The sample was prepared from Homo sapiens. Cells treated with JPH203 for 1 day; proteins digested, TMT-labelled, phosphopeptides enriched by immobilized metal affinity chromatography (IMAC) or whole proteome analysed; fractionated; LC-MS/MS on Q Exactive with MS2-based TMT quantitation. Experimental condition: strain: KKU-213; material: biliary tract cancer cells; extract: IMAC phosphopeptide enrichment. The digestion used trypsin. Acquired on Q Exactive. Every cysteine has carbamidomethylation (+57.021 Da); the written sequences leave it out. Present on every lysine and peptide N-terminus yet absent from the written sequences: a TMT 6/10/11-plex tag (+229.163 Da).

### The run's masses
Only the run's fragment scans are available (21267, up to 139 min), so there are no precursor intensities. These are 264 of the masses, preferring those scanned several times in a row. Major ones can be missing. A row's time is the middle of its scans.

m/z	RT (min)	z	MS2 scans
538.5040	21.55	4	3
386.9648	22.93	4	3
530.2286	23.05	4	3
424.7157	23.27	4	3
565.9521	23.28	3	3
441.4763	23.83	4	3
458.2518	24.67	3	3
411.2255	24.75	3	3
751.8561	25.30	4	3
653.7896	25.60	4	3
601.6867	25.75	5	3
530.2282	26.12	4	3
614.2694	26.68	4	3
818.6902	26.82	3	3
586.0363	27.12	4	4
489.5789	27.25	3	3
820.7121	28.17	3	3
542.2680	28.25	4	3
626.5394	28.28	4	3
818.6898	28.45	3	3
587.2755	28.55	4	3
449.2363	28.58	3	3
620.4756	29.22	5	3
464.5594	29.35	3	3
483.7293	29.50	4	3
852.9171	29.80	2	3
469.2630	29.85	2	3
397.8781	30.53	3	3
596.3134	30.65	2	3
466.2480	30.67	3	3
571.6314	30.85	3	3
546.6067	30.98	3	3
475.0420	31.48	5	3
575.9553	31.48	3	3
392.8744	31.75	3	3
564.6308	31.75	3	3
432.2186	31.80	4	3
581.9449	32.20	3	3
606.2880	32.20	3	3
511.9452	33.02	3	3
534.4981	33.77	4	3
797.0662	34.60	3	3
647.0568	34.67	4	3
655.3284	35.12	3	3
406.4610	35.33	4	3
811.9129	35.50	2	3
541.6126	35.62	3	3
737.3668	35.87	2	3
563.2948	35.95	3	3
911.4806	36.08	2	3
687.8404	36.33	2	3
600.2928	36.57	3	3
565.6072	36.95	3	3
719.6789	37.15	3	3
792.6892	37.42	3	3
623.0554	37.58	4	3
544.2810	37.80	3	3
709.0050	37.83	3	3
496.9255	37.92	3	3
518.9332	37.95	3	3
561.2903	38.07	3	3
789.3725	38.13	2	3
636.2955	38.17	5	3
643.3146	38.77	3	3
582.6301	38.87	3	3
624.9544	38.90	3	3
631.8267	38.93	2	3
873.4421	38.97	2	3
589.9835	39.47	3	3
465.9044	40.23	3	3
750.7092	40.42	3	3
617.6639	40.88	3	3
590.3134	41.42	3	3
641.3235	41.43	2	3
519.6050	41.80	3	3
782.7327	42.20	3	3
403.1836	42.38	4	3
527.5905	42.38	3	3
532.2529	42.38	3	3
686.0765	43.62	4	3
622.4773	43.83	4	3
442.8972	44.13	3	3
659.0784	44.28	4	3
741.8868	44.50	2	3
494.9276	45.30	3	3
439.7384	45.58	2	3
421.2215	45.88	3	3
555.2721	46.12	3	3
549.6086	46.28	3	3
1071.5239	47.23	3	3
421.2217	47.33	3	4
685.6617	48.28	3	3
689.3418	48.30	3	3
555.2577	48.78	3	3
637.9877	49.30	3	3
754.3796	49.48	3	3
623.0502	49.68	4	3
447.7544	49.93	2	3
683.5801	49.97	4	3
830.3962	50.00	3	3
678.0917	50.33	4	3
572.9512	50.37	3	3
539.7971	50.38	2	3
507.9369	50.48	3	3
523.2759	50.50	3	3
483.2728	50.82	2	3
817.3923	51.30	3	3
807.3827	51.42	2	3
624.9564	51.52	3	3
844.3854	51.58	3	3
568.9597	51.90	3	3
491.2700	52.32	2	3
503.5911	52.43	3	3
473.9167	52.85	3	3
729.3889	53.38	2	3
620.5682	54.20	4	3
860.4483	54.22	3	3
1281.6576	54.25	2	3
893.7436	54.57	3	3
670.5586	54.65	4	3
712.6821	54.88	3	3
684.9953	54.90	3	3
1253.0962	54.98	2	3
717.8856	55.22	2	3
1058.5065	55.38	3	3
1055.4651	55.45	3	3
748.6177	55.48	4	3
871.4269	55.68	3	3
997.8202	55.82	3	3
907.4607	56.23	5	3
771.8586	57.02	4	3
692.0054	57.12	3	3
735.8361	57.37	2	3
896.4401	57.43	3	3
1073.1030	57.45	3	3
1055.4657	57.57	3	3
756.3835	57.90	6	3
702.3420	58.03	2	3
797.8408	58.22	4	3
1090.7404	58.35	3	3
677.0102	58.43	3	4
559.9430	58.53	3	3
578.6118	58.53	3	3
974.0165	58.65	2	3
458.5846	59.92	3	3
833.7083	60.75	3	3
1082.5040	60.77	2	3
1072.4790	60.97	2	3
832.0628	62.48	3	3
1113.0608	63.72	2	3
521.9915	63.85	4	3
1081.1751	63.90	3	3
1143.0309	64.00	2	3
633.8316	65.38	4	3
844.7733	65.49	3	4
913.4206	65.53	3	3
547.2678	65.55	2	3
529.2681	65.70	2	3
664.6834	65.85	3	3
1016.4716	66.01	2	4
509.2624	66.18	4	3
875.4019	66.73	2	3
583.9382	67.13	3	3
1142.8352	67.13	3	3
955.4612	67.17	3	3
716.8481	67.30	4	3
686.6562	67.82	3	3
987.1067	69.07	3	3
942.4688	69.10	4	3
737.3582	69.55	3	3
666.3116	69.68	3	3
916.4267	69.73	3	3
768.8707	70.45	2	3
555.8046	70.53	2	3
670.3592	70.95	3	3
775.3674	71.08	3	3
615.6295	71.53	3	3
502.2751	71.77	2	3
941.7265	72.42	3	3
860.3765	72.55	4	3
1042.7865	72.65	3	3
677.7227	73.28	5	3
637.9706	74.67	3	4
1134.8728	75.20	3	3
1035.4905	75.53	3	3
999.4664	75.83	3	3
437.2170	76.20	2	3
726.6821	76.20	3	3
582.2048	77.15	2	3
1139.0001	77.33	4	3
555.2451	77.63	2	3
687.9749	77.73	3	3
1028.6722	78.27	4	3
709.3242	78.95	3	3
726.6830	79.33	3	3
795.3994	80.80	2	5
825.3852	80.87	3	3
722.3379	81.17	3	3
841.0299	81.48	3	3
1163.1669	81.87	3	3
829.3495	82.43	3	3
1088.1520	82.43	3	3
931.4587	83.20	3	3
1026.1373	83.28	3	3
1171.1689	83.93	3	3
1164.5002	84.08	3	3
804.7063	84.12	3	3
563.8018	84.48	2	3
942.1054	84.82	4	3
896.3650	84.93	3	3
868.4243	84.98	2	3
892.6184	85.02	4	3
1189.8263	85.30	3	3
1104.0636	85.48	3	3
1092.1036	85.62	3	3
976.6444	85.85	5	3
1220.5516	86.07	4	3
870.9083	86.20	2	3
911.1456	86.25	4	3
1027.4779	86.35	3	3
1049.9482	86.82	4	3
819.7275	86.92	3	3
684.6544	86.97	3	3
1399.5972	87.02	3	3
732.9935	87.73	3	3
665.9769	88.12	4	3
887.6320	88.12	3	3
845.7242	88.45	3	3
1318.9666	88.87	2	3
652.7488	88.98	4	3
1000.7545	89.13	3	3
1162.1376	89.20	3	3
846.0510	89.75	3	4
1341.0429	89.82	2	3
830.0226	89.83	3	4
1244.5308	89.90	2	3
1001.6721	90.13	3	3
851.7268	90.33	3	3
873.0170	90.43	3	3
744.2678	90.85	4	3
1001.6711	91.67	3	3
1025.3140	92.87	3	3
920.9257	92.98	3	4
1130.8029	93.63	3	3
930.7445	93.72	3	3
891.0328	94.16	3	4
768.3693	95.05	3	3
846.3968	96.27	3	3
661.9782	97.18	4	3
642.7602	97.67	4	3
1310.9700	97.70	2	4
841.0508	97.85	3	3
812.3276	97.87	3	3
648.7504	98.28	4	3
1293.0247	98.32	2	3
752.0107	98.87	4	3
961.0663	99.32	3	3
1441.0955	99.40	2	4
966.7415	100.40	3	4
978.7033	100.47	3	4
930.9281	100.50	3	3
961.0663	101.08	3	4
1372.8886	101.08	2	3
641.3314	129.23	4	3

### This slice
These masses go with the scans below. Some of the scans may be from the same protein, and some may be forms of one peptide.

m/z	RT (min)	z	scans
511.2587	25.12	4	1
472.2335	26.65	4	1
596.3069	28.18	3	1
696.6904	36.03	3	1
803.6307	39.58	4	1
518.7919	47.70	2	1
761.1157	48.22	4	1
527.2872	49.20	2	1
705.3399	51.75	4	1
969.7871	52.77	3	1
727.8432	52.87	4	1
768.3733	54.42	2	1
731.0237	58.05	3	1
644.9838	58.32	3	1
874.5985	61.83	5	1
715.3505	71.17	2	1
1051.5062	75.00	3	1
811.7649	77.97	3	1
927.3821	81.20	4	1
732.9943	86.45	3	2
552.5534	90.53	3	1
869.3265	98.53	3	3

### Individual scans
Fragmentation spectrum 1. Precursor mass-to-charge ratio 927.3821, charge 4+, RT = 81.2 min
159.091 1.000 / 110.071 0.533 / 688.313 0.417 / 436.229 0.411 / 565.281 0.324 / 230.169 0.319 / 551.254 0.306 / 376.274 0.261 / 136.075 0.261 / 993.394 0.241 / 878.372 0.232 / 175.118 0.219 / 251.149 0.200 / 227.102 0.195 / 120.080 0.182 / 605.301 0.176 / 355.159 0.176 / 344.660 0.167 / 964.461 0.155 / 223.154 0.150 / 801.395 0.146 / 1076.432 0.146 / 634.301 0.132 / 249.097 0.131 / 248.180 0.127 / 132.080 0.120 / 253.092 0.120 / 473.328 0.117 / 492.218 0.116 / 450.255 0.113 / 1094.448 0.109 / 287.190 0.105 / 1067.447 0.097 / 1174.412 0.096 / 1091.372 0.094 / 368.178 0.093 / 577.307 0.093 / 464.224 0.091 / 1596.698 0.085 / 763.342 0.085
Annotated peaks:
mz,ion
110.07,immonium H
120.08,immonium F
136.08,immonium Y
159.09,immonium W
175.12,y1
223.15,int HL-CO
227.10,int EP
230.17,tag ion
251.15,int HL
253.09,int HD
287.19,b1
344.66,y5++
355.16,int PEQ
436.23,y3
450.26,b2
492.22,int PEQH
551.25,y4
565.28,b3
605.30,int PEQHL
634.30,b4-H3PO4
688.31,y5
763.34,b5-H3PO4
801.40,y6
878.37,b6-H3PO4
964.46,y7
993.39,b7-H3PO4
1091.37,b7
1094.45,b8-H3PO4
1174.41,b8-H2O
Top hit: GYDS[+79.9663]EDDTWEPEQHLVNCEEYIHDFNR, 90%
From: Chromodomain Y-like protein (CDYL, Q9Y232)

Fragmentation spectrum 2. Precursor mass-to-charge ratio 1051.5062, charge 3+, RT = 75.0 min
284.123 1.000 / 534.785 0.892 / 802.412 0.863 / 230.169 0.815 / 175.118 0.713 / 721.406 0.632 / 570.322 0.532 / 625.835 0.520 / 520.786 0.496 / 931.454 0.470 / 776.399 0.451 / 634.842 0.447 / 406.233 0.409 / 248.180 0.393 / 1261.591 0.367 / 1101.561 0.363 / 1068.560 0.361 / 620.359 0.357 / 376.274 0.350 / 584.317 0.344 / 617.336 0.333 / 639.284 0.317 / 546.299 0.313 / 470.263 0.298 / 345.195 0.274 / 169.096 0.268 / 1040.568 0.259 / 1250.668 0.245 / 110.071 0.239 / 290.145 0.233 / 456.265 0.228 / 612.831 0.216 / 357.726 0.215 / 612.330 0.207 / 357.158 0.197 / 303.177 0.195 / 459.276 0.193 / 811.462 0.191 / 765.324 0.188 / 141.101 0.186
Annotated peaks:
mz,ion
141.10,int PA-CO
169.10,int PA
175.12,y1
230.17,tag ion
284.12,int PAD
303.18,y2
345.20,b1
406.23,b5-H3PO4++
470.26,b6-H3PO4++
534.79,b7-H3PO4++
546.30,y5
584.32,b8-H3PO4++
612.33,b3-NH3
617.34,y6
634.84,b9-H3PO4++
776.40,b12-H3PO4++
802.41,y8
811.46,b5-H3PO4
931.45,y9
1068.56,b7-H3PO4
1101.56,y11
1261.59,y12
Top hit: DRQLS[+79.9663]QEVTPADLECGLEGQAGSVQR, 99%
From: Uncharacterized protein KIAA1671 (KIAA1671, Q9BY89)

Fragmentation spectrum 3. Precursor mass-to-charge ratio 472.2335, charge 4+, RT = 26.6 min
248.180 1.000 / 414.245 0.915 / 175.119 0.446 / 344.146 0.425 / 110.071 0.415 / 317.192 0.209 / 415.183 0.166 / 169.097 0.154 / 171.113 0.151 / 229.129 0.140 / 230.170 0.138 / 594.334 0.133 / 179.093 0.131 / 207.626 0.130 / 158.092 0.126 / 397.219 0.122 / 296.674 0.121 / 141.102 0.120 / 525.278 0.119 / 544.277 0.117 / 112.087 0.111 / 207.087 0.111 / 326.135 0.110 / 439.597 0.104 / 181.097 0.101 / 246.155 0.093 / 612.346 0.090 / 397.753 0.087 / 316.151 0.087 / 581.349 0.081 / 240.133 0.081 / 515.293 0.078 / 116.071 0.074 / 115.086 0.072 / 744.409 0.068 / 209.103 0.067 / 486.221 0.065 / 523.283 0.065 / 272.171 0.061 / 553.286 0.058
Annotated peaks:
mz,ion
110.07,immonium H
112.09,immonium R-NH3
141.10,int AP-CO
158.09,y1-NH3
169.10,int AP
175.12,y1
207.63,y4++
209.10,int HA
229.13,y2-NH3
230.17,tag ion
240.13,int PAA
246.16,y2
317.19,y3
397.22,y4-NH3
414.25,y4
515.29,y5
553.29,b9-H3PO4++
594.33,y6-H2O
612.35,y6
Top hit: S[+79.9663]HHAASTTTAPTPAAR, 65% or SHHAAS[+79.9663]TTTAPTPAAR, 10% or SHHAAST[+79.9663]TTAPTPAAR, 5% or SHHAASTTT[+79.9663]APTPAAR, 5%
From: E3 ubiquitin-protein ligase HUWE1 (HUWE1, Q7Z6Z7)

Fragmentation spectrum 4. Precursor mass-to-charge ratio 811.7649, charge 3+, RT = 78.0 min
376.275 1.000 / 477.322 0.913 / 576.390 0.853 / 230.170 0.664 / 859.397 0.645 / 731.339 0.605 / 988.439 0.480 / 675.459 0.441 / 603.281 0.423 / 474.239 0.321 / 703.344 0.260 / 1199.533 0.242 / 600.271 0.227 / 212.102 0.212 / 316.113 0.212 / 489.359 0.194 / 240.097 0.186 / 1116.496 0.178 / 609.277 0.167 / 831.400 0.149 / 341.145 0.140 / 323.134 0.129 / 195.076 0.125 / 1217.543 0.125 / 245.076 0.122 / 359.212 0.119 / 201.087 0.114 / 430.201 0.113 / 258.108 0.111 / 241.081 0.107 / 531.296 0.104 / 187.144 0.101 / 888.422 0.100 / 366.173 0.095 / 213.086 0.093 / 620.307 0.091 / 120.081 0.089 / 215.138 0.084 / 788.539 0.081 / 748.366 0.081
Annotated peaks:
mz,ion
187.14,int TI-CO
201.09,int AE
215.14,int TI
230.17,tag ion
240.10,int EQ-H2O
245.08,int DE
258.11,int EQ
316.11,int AED
359.21,b1
376.28,y1
474.24,b2
477.32,y2
576.39,y3
603.28,b3
675.46,y4
703.34,a4
731.34,b4
788.54,y5
831.40,a5
859.40,b5
988.44,b6
1116.50,b7
1199.53,b8-H2O
1217.54,b8
Top hit: EDEQQEQTIAEDLVVTK, 99%
From: Proliferation-associated protein 2G4 (PA2G4, Q9UQ80)

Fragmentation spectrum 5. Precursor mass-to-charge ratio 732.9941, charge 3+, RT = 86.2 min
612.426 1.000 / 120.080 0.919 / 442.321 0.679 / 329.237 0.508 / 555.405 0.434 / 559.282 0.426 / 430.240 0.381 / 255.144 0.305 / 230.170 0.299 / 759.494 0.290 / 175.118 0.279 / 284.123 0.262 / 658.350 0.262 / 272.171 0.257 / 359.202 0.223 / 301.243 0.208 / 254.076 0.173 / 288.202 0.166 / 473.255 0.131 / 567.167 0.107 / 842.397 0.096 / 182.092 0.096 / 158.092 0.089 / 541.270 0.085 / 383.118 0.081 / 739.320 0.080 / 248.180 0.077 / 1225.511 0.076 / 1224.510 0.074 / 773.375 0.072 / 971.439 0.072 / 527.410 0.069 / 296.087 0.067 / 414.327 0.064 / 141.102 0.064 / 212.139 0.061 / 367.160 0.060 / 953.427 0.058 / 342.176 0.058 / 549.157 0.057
Annotated peaks:
mz,ion
120.08,immonium F
158.09,y1-NH3
175.12,y1
230.17,tag ion
255.14,y2-NH3
272.17,y2
301.24,a1
329.24,b1
342.18,y3-NH3
359.20,y3
414.33,a2
430.24,y4
442.32,b2
527.41,a3
541.27,y5-H2O
555.41,b3
559.28,y5
612.43,b4
658.35,y6
759.49,b5
773.38,y7
842.40,y8-H3PO4
971.44,y9-H3PO4
Top hit: VLLGFS[+79.9663]SDES[+79.9663]DVEASPR, 50% or VLLGFSS[+79.9663]DES[+79.9663]DVEASPR, 45%
From: Inner nuclear membrane protein Man1 (LEMD3, Q9Y2U8)

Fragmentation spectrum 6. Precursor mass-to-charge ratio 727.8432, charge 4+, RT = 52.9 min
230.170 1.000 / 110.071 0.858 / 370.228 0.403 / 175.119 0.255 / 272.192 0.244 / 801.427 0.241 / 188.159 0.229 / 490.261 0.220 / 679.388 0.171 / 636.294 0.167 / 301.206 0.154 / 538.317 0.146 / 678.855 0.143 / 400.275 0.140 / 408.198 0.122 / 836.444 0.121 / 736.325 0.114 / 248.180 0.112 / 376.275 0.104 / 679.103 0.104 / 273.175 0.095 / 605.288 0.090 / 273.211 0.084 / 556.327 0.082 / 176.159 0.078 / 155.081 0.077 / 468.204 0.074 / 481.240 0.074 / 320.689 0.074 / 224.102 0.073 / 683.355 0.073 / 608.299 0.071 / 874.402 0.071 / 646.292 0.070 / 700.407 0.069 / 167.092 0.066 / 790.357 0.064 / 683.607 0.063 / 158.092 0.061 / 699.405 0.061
Annotated peaks:
mz,ion
158.09,y1-NH3
175.12,y1
230.17,tag ion
273.21,a1
301.21,b1
320.69,b4-H3PO4++
699.41,y10-H2O++
801.43,y7
Top hit: ARNS[+79.9663]GTQS[+79.9663]DGEEKQPGLVMER selected as M+1, 35% or ARNS[+79.9663]GT[+79.9663]QSDGEEKQPGLVMER selected as M+1, 20%
From: LLGL scribble cell polarity complex component 2 (LLGL2, Q6P1M3), if the peptide is right

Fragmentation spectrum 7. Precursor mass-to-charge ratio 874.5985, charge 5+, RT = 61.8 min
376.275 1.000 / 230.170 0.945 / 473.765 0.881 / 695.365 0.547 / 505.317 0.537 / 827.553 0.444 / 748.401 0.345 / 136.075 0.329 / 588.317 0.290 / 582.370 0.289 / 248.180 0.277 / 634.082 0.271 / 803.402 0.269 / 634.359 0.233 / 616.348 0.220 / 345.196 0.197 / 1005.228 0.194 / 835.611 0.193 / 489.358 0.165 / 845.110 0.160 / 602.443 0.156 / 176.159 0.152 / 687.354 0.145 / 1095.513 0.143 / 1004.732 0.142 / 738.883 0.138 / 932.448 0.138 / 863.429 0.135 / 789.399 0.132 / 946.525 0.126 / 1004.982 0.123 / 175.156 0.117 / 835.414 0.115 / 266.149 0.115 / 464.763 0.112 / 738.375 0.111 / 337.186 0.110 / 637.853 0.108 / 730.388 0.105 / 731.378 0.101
Annotated peaks:
mz,ion
136.08,immonium Y
230.17,tag ion
345.20,b1
376.28,y1
464.76,b4-H2O++
473.77,b4++
505.32,y2
588.32,b6++
616.35,y3-H2O
634.36,y3
637.85,b7++
695.37,b8++
730.39,y4-H2O
731.38,y4-NH3
738.88,b9++
748.40,y4
803.40,b10++
845.11,b16+++
863.43,y5
932.45,y6-H3PO4
946.53,b4
1095.51,y7-H3PO4
Top hit: DKEDTQVDSEARPMKDET[+79.9663]FGEYS[+79.9663]DNEEK, 85%
From: Isoform 2 of Neural cell adhesion molecule L1 (L1CAM, P32004-2) (or a close relative)

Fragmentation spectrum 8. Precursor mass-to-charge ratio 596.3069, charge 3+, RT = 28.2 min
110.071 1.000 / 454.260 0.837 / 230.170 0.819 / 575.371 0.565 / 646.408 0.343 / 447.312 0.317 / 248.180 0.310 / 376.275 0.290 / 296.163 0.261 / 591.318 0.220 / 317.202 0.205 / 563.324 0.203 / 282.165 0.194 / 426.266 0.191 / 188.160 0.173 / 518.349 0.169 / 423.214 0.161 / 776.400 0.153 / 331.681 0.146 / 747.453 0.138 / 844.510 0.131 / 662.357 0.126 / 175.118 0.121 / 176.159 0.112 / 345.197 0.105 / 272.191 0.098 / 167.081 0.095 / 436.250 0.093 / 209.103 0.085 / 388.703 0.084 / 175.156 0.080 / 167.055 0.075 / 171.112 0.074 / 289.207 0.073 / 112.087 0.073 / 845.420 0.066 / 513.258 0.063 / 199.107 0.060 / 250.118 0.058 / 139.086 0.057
Annotated peaks:
mz,ion
110.07,immonium H
171.11,int PT-CO
199.11,int PT
209.10,int HA
230.17,tag ion
289.21,a1
296.16,b3++
317.20,b1
331.68,b4++
376.28,y1
388.70,b5++
423.21,b6-H3PO4++
426.27,a2
436.25,b2-H2O
447.31,y2
454.26,b2
518.35,y3
563.32,a3
575.37,y4
591.32,b3
646.41,y5
662.36,b4
747.45,y6
776.40,b5
844.51,y7
845.42,b6-H3PO4
Top hit: SHHANS[+79.9663]PTAGAAK, 99%
From: Microtubule-associated protein RP/EB family member 2 (MAPRE2, Q15555)

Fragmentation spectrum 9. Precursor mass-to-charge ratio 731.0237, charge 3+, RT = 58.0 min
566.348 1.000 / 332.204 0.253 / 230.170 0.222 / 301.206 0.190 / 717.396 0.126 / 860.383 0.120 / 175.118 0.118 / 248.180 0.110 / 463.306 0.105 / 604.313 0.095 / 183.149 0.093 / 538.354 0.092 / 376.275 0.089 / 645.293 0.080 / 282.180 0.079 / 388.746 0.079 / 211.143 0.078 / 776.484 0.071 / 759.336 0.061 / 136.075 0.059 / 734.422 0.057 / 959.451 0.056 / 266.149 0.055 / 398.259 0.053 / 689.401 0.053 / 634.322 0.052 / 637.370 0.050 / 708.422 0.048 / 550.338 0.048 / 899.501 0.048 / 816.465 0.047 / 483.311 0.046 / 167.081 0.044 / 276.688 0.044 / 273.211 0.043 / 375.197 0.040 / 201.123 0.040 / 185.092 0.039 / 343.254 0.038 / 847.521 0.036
Annotated peaks:
mz,ion
175.12,y1
183.15,int PL-CO
201.12,int VT
211.14,int PL
230.17,tag ion
266.15,int PPA
273.21,a1
282.18,int APL
301.21,b1
375.20,y3
398.26,b2
538.35,a4
566.35,b4
645.29,y6-H3PO4
759.34,y7-H3PO4
776.48,b6
847.52,b7
860.38,y8-H3PO4
959.45,y9-H3PO4
Top hit: APPAPLAASEVTNSNS[+79.9663]AER, 60% or APPAPLAASEVTNS[+79.9663]NSAER, 40%
From: Inner nuclear membrane protein Man1 (LEMD3, Q9Y2U8)

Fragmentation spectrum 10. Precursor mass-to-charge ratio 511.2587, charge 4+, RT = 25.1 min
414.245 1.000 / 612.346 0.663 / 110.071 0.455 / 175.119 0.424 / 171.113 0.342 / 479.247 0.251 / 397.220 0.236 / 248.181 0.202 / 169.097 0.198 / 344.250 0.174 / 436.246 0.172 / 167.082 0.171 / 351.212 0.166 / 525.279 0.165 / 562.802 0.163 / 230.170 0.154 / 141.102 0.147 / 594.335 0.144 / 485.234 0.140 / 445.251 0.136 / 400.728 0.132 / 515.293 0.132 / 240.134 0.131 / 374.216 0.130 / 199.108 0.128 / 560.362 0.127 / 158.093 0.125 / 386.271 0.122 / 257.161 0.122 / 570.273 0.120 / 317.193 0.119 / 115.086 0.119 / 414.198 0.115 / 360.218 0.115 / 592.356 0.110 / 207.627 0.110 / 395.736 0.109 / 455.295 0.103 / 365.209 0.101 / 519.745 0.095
Annotated peaks:
mz,ion
110.07,immonium H
141.10,int AP-CO
158.09,y1-NH3
169.10,int AP
171.11,int PT-CO
175.12,y1
199.11,int PT
207.63,y4++
230.17,tag ion
240.13,int PAA
317.19,y3
365.21,b4-H3PO4++
386.27,b1
397.22,y4-NH3
400.73,b5-H3PO4++
414.20,b4++
414.25,y4
436.25,b6-H3PO4++
455.30,b2-H3PO4
485.23,b6++
515.29,y5
519.75,b7-H2O++
525.28,a2
570.27,b8-H2O++
592.36,b3-H3PO4
594.34,y6-H2O
612.35,y6
Top hit: RS[+79.9663]HHAASTTTAPTPAAR, 99%
From: E3 ubiquitin-protein ligase HUWE1 (HUWE1, Q7Z6Z7)

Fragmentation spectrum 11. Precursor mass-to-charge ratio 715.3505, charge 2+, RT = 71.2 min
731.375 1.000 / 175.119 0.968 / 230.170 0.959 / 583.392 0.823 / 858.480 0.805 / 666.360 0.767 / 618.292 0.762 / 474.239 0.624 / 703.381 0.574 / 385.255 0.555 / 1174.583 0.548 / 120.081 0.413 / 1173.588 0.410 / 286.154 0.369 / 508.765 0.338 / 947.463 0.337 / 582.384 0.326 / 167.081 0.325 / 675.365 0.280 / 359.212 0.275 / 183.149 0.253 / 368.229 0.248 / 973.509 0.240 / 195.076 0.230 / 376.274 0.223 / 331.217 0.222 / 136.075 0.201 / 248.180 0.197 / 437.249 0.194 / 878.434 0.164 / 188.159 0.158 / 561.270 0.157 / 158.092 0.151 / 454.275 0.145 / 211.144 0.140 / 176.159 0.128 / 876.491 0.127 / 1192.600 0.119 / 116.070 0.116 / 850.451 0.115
Annotated peaks:
mz,ion
120.08,immonium F
158.09,y1-NH3
175.12,y1
183.15,int PI-CO
211.14,int PI
230.17,tag ion
331.22,a1
359.21,b1
368.23,y3-NH3
385.26,y3
454.28,y4-H3PO4
474.24,b2
561.27,b3
618.29,b4
666.36,parent-H3PO4++
703.38,a5
731.38,b5
858.48,y8-H3PO4
947.46,b7-H3PO4
973.51,y9-H3PO4
Top hit: EDSGLFS[+79.9663]PIR, 99%
From: A-kinase anchor protein 11 (AKAP11, Q9UKA4)

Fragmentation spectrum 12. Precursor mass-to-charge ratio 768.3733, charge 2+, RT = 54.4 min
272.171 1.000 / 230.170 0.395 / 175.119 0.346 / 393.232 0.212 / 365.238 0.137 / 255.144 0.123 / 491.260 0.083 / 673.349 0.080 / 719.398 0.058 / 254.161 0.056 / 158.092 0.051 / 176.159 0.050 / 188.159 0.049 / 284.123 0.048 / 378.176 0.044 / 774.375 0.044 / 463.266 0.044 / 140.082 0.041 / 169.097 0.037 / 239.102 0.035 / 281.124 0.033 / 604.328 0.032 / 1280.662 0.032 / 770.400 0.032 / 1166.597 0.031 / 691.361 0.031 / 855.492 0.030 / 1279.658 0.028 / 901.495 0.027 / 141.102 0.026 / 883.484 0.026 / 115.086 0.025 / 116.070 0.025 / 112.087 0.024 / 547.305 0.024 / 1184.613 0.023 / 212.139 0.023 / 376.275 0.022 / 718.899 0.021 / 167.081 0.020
Annotated peaks:
mz,ion
112.09,immonium R-NH3
141.10,int PA-CO
158.09,y1-NH3
169.10,int PA
175.12,y1
230.17,tag ion
254.16,y2-H2O
255.14,y2-NH3
272.17,y2
284.12,int PAD
365.24,a1
393.23,b1
547.31,b3
604.33,b4
673.35,b5-H3PO4
770.40,b6-H3PO4
883.48,b7-H3PO4
1166.60,b10-H3PO4
Top hit: YPGGS[+79.9663]PIPADPR, 99%
From: Uncharacterized protein KIAA1671 (KIAA1671, Q9BY89)

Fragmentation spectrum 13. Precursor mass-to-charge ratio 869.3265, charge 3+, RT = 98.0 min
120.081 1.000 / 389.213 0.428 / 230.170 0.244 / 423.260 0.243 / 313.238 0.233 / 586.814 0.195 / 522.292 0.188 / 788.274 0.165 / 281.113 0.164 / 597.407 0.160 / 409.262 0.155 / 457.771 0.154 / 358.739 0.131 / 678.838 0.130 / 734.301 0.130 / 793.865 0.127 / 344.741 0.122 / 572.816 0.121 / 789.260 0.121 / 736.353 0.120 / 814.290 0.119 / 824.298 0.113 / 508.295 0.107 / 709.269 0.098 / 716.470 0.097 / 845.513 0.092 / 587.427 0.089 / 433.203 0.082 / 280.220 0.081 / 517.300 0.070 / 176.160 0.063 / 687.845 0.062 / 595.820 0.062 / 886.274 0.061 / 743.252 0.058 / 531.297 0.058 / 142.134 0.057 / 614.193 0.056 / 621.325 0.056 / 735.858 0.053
Annotated peaks: -
Top hit: no confident match

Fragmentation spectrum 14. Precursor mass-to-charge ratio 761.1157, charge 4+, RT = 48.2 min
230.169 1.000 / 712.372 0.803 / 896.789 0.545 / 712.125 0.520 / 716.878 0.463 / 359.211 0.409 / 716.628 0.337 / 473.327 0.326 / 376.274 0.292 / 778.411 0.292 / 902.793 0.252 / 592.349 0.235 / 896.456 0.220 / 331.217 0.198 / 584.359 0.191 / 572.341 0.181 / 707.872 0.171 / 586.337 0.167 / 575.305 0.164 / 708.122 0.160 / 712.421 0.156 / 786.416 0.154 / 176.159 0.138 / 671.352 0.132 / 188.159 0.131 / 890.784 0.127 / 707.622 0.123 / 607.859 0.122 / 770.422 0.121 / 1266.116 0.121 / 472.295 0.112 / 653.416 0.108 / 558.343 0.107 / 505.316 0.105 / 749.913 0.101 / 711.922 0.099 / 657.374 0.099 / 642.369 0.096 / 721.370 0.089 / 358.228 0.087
Annotated peaks:
mz,ion
230.17,tag ion
331.22,a1
359.21,b1
376.27,y1
472.30,b2
505.32,y2
558.34,a3
572.34,b6++
575.31,y8++
586.34,b3
592.35,y3
607.86,b7++
642.37,b8-H3PO4++
657.37,b4
749.91,b10-H3PO4++
778.41,y5
786.42,b5
Top hit: ELNAEKAS[+79.9663]TNS[+79.9663]ETNRGESEK, 70% or ELNAEKAS[+79.9663]T[+79.9663]NSETNRGESEK, 10% or ELNAEKAST[+79.9663]NS[+79.9663]ETNRGESEK, 5% or ELNAEKAS[+79.9663]TNSET[+79.9663]NRGESEK, 5%
From: Myelin basic protein (MBP, P02686)

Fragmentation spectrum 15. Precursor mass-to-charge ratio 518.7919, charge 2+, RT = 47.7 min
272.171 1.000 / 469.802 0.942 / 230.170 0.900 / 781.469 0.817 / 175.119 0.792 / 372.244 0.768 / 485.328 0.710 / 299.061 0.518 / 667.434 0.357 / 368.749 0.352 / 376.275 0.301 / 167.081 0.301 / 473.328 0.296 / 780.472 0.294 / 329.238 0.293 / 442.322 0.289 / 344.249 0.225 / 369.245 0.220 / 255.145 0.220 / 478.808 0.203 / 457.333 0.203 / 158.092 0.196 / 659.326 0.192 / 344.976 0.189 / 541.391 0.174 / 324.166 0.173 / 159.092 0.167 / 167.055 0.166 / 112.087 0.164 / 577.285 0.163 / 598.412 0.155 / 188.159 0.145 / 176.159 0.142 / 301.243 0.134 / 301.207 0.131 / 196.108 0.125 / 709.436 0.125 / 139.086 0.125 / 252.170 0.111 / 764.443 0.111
Annotated peaks:
mz,ion
112.09,immonium R-NH3
158.09,y1-NH3
175.12,y1
230.17,tag ion
255.15,y2-NH3
272.17,y2
301.24,a1
329.24,b1
442.32,b2
469.80,parent-H3PO4++
541.39,b3
598.41,b4
667.43,b5-H3PO4
Top hit: VLVGS[+79.9663]PR, 80% or VIVGS[+79.9663]PR, 20%
From: Galactokinase (GALK1, P51570) (or a close relative)

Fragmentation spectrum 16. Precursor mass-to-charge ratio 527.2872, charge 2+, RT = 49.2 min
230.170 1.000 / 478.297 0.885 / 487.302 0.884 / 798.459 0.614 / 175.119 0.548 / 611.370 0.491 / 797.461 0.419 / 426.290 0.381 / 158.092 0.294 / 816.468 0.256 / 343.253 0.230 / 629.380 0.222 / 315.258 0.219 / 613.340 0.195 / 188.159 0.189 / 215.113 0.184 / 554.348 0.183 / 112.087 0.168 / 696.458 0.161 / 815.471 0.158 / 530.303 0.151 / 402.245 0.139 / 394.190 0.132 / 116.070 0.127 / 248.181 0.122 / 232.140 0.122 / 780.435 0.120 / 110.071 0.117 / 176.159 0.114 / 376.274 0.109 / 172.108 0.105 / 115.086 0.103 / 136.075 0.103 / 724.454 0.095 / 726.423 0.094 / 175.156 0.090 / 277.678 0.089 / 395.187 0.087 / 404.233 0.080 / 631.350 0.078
Annotated peaks:
mz,ion
112.09,immonium R-NH3
158.09,y1-NH3
175.12,y1
215.11,y2-NH3
230.17,tag ion
232.14,y2
315.26,a1
343.25,b1
402.25,y4
426.29,b2-H3PO4
478.30,parent-H3PO4++
530.30,y5
554.35,b3-H3PO4
611.37,b4-H3PO4
613.34,y6-H3PO4
724.45,b5-H3PO4
Top hit: LT[+79.9663]QGIGR, 99%
From: E3 ubiquitin-protein ligase HUWE1 (HUWE1, Q7Z6Z7)

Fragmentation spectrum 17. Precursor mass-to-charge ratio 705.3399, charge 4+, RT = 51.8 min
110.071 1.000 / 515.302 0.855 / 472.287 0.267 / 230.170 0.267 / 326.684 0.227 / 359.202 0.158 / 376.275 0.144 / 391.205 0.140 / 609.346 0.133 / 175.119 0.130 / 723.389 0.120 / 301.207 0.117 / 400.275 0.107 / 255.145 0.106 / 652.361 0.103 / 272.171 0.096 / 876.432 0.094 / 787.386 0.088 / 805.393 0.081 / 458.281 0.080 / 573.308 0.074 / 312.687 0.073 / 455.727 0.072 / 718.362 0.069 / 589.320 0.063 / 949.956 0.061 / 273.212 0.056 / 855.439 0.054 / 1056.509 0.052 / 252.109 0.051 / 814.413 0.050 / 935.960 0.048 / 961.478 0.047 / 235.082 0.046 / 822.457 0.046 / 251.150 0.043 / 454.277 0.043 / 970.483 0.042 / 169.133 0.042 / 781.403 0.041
Annotated peaks:
mz,ion
110.07,immonium H
175.12,y1
230.17,tag ion
251.15,int HL
252.11,int NH
255.15,y2-NH3
272.17,y2
273.21,a1
301.21,b1
326.68,b4++
359.20,y3
391.21,b5++
400.28,b2
454.28,y4-H2O
455.73,b6++
472.29,y4
515.30,b3
609.35,y5
652.36,b4
723.39,y6
781.40,b5
822.46,y7
855.44,y15-H3PO4++
949.96,b15-H3PO4++
970.48,y17-H3PO4++
1056.51,b17-H3PO4++
Top hit: AVDHEETPVRYSS[+79.9663]SEVNHLSPR, 30% or AVDHEETPVRYS[+79.9663]SSEVNHLSPR, 25% or AVDHEETPVRYSSS[+79.9663]EVNHLSPR, 25% or AVDHEET[+79.9663]PVRYSSSEVNHLSPR, 20%
From: Discoidin, CUB and LCCL domain-containing protein 2 (DCBLD2, Q96PD2)

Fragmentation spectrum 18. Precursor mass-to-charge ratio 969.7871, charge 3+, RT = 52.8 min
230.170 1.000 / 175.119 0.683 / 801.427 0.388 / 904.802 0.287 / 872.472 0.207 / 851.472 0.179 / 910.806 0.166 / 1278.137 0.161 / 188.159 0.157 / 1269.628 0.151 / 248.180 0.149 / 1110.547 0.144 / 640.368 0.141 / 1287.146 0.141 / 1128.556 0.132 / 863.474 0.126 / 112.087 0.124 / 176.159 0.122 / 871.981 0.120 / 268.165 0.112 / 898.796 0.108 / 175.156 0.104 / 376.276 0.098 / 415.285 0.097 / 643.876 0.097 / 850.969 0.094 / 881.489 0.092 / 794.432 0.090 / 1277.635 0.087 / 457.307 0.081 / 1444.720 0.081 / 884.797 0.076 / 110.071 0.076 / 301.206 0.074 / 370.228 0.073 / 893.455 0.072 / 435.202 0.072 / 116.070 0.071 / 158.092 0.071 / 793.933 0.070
Annotated peaks:
mz,ion
112.09,immonium R-NH3
158.09,y1-NH3
175.12,y1
230.17,tag ion
268.17,int PGL
301.21,b1
435.20,y3
457.31,b2
640.37,b4-H3PO4
643.88,y9++
801.43,y7
893.46,y14-H3PO4++
Top hit: ARNS[+79.9663]GTQS[+79.9663]DGEEKQPGLVMER, 70% or ARNSGT[+79.9663]QS[+79.9663]DGEEKQPGLVMER, 15% or ARNS[+79.9663]GT[+79.9663]QSDGEEKQPGLVMER, 10%
From: LLGL scribble cell polarity complex component 2 (LLGL2, Q6P1M3)

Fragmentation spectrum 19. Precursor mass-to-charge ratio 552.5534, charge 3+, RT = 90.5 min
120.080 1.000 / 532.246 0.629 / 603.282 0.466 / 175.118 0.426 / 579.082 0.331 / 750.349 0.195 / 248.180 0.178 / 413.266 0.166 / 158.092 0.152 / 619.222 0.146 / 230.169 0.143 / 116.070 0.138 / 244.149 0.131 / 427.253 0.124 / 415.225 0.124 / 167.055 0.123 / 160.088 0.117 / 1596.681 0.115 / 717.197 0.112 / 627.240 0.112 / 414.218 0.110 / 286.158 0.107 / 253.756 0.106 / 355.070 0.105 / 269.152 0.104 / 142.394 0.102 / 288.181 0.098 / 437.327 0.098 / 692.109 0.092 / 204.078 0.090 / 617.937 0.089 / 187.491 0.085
Annotated peaks: -
Top hit: no peptide assigned

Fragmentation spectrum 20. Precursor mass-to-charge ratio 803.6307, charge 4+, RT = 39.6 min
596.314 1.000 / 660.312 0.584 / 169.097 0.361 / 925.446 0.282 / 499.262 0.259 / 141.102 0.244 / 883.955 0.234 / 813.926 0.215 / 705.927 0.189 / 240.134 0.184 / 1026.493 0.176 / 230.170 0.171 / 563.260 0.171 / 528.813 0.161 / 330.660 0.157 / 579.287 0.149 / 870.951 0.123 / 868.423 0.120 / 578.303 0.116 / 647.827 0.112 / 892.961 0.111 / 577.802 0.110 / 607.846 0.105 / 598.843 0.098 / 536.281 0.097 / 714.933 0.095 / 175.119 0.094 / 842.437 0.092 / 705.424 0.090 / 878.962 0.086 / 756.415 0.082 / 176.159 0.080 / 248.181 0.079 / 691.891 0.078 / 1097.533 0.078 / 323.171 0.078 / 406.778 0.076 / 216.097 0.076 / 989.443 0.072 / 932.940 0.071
Annotated peaks:
mz,ion
175.12,y1
216.10,int TGG
230.17,tag ion
240.13,int PAA
323.17,int QPP
330.66,y6++
406.78,b3-H3PO4++
499.26,y5-CH4SO
528.81,b5-H3PO4++
563.26,y5
577.80,b5++
578.30,b5++ M+1
596.31,y6-CH4SO
607.85,b7-H3PO4++
647.83,b7-H2O++
660.31,y6
691.89,b9-H3PO4++
756.42,b10-H3PO4++
813.93,b11-H3PO4++
842.44,b12-H3PO4++
868.42,y9-CH4SO
892.96,b13-H3PO4++
925.45,y10-CH4SO
932.94,b13-H2O++
989.44,y10
1026.49,y11-CH4SO
1097.53,y12-CH4SO
Top hit: RKS[+79.9663]EDGTPAEDGTPAATGGSQPPSM[+15.9949]GR, 90%
From: Myb-binding protein 1A (MYBBP1A, Q9BQG0)

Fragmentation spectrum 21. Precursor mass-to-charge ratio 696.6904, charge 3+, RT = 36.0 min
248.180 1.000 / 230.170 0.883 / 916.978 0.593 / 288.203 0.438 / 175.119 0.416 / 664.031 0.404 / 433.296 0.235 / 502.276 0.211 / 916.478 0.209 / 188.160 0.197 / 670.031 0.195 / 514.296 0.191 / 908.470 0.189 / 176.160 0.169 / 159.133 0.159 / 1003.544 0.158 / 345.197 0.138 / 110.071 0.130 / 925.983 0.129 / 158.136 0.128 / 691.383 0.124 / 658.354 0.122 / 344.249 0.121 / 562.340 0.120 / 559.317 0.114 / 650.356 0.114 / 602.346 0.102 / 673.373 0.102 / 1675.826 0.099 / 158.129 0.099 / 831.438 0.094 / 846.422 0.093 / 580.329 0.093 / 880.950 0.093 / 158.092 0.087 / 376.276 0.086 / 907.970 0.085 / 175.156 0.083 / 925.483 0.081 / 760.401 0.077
Annotated peaks:
mz,ion
230.17,tag ion
345.20,b1
376.28,y1
433.30,y2
502.28,b5++
562.34,y3
580.33,b6++
650.36,b8-H3PO4++
664.03,parent-H3PO4+++
673.37,y4-H2O
691.38,y4
760.40,y5-H3PO4
831.44,y6-H3PO4
1003.54,b5
Top hit: DKEGDRAS[+79.9663]EEGK, 99%
From: E3 ubiquitin-protein ligase HUWE1 (HUWE1, Q7Z6Z7)

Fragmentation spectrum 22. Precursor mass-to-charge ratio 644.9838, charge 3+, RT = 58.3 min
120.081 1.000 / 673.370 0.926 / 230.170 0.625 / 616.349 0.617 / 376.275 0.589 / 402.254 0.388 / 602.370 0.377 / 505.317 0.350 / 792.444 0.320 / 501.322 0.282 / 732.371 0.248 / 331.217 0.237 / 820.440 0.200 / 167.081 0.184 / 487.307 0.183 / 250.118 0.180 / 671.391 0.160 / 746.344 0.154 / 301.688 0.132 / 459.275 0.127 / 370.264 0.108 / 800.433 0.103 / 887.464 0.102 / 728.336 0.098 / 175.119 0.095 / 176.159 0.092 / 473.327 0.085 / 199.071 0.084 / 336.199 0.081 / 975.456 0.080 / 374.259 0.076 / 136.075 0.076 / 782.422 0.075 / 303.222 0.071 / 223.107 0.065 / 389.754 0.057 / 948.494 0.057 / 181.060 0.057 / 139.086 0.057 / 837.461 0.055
Annotated peaks:
mz,ion
120.08,immonium F
230.17,tag ion
301.69,y3++
303.22,a1
331.22,b1
336.20,y4-H3PO4++
374.26,a2
376.28,y1
402.25,b2
473.33,a3
487.31,y2-H2O
501.32,b3
505.32,y2
602.37,y3
616.35,b4
671.39,y4-H3PO4
673.37,b5
792.44,a6
800.43,y5-H3PO4
820.44,b6
887.46,y6-H3PO4
948.49,b7
Top hit: TAVDGFQSES[+79.9663]PEK, 98%
From: Chromodomain Y-like protein (CDYL, Q9Y232)

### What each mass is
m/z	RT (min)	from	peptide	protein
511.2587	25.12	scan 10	RS[+79.9663]HHAASTTTAPTPAAR	HUWE1
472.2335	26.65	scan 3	S[+79.9663]HHAASTTTAPTPAAR (site uncertain)	HUWE1
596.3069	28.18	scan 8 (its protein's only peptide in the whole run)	SHHANS[+79.9663]PTAGAAK	MAPRE2 (rests on one peptide)
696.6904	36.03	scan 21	DKEGDRAS[+79.9663]EEGK	HUWE1
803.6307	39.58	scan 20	RKS[+79.9663]EDGTPAEDGTPAATGGSQPPSM[+15.9949]GR	MYBBP1A
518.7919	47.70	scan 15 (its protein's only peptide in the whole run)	VLVGS[+79.9663]PR (I or L uncertain)	GALK1 (or a close relative) (rests on one peptide)
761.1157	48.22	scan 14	ELNAEKAS[+79.9663]TNS[+79.9663]ETNRGESEK (site uncertain)	MBP
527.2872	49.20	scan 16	LT[+79.9663]QGIGR	HUWE1
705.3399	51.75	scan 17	AVDHEETPVRYSS[+79.9663]SEVNHLSPR (site uncertain)	DCBLD2
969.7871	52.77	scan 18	ARNS[+79.9663]GTQS[+79.9663]DGEEKQPGLVMER (site uncertain)	LLGL2
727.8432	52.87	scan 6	ARNS[+79.9663]GTQS[+79.9663]DGEEKQPGLVMER selected as M+1 (only a guess)	LLGL2, if the peptide is right
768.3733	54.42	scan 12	YPGGS[+79.9663]PIPADPR	KIAA1671
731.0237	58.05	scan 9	APPAPLAASEVTNSNS[+79.9663]AER (site uncertain)	LEMD3
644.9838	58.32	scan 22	TAVDGFQSES[+79.9663]PEK	CDYL
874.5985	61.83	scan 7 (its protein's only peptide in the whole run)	DKEDTQVDSEARPMKDET[+79.9663]FGEYS[+79.9663]DNEEK	L1CAM (or a close relative) (rests on one peptide)
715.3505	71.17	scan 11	EDSGLFS[+79.9663]PIR	AKAP11
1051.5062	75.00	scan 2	DRQLS[+79.9663]QEVTPADLECGLEGQAGSVQR	KIAA1671
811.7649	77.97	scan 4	EDEQQEQTIAEDLVVTK	PA2G4
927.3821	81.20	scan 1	GYDS[+79.9663]EDDTWEPEQHLVNCEEYIHDFNR	CDYL
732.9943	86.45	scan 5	VLLGFS[+79.9663]SDES[+79.9663]DVEASPR (site uncertain)	LEMD3
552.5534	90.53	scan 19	unknown	-
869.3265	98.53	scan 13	unknown	-

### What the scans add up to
- Scans 1 and 22: 2 peptides of Chromodomain Y-like protein (CDYL, Q9Y232). These scans cover residues 85-111 and 207-219 of its 598 residues.
- Scans 2 and 12: 2 peptides of Uncharacterized protein KIAA1671 (KIAA1671, Q9BY89). These scans cover residues 770-795 and 1308-1319 of its 1806 residues.
- Scans 3, 10, 16 and 21: 4 peptides of E3 ubiquitin-protein ligase HUWE1 (HUWE1, Q7Z6Z7). These scans cover residues 1083-1099, 2045-2056 and 2539-2545 of its 4374 residues.
- Scans 5 and 9: 2 peptides of Inner nuclear membrane protein Man1 (LEMD3, Q9Y2U8). These scans cover residues 135-151 and 172-190 of its 911 residues.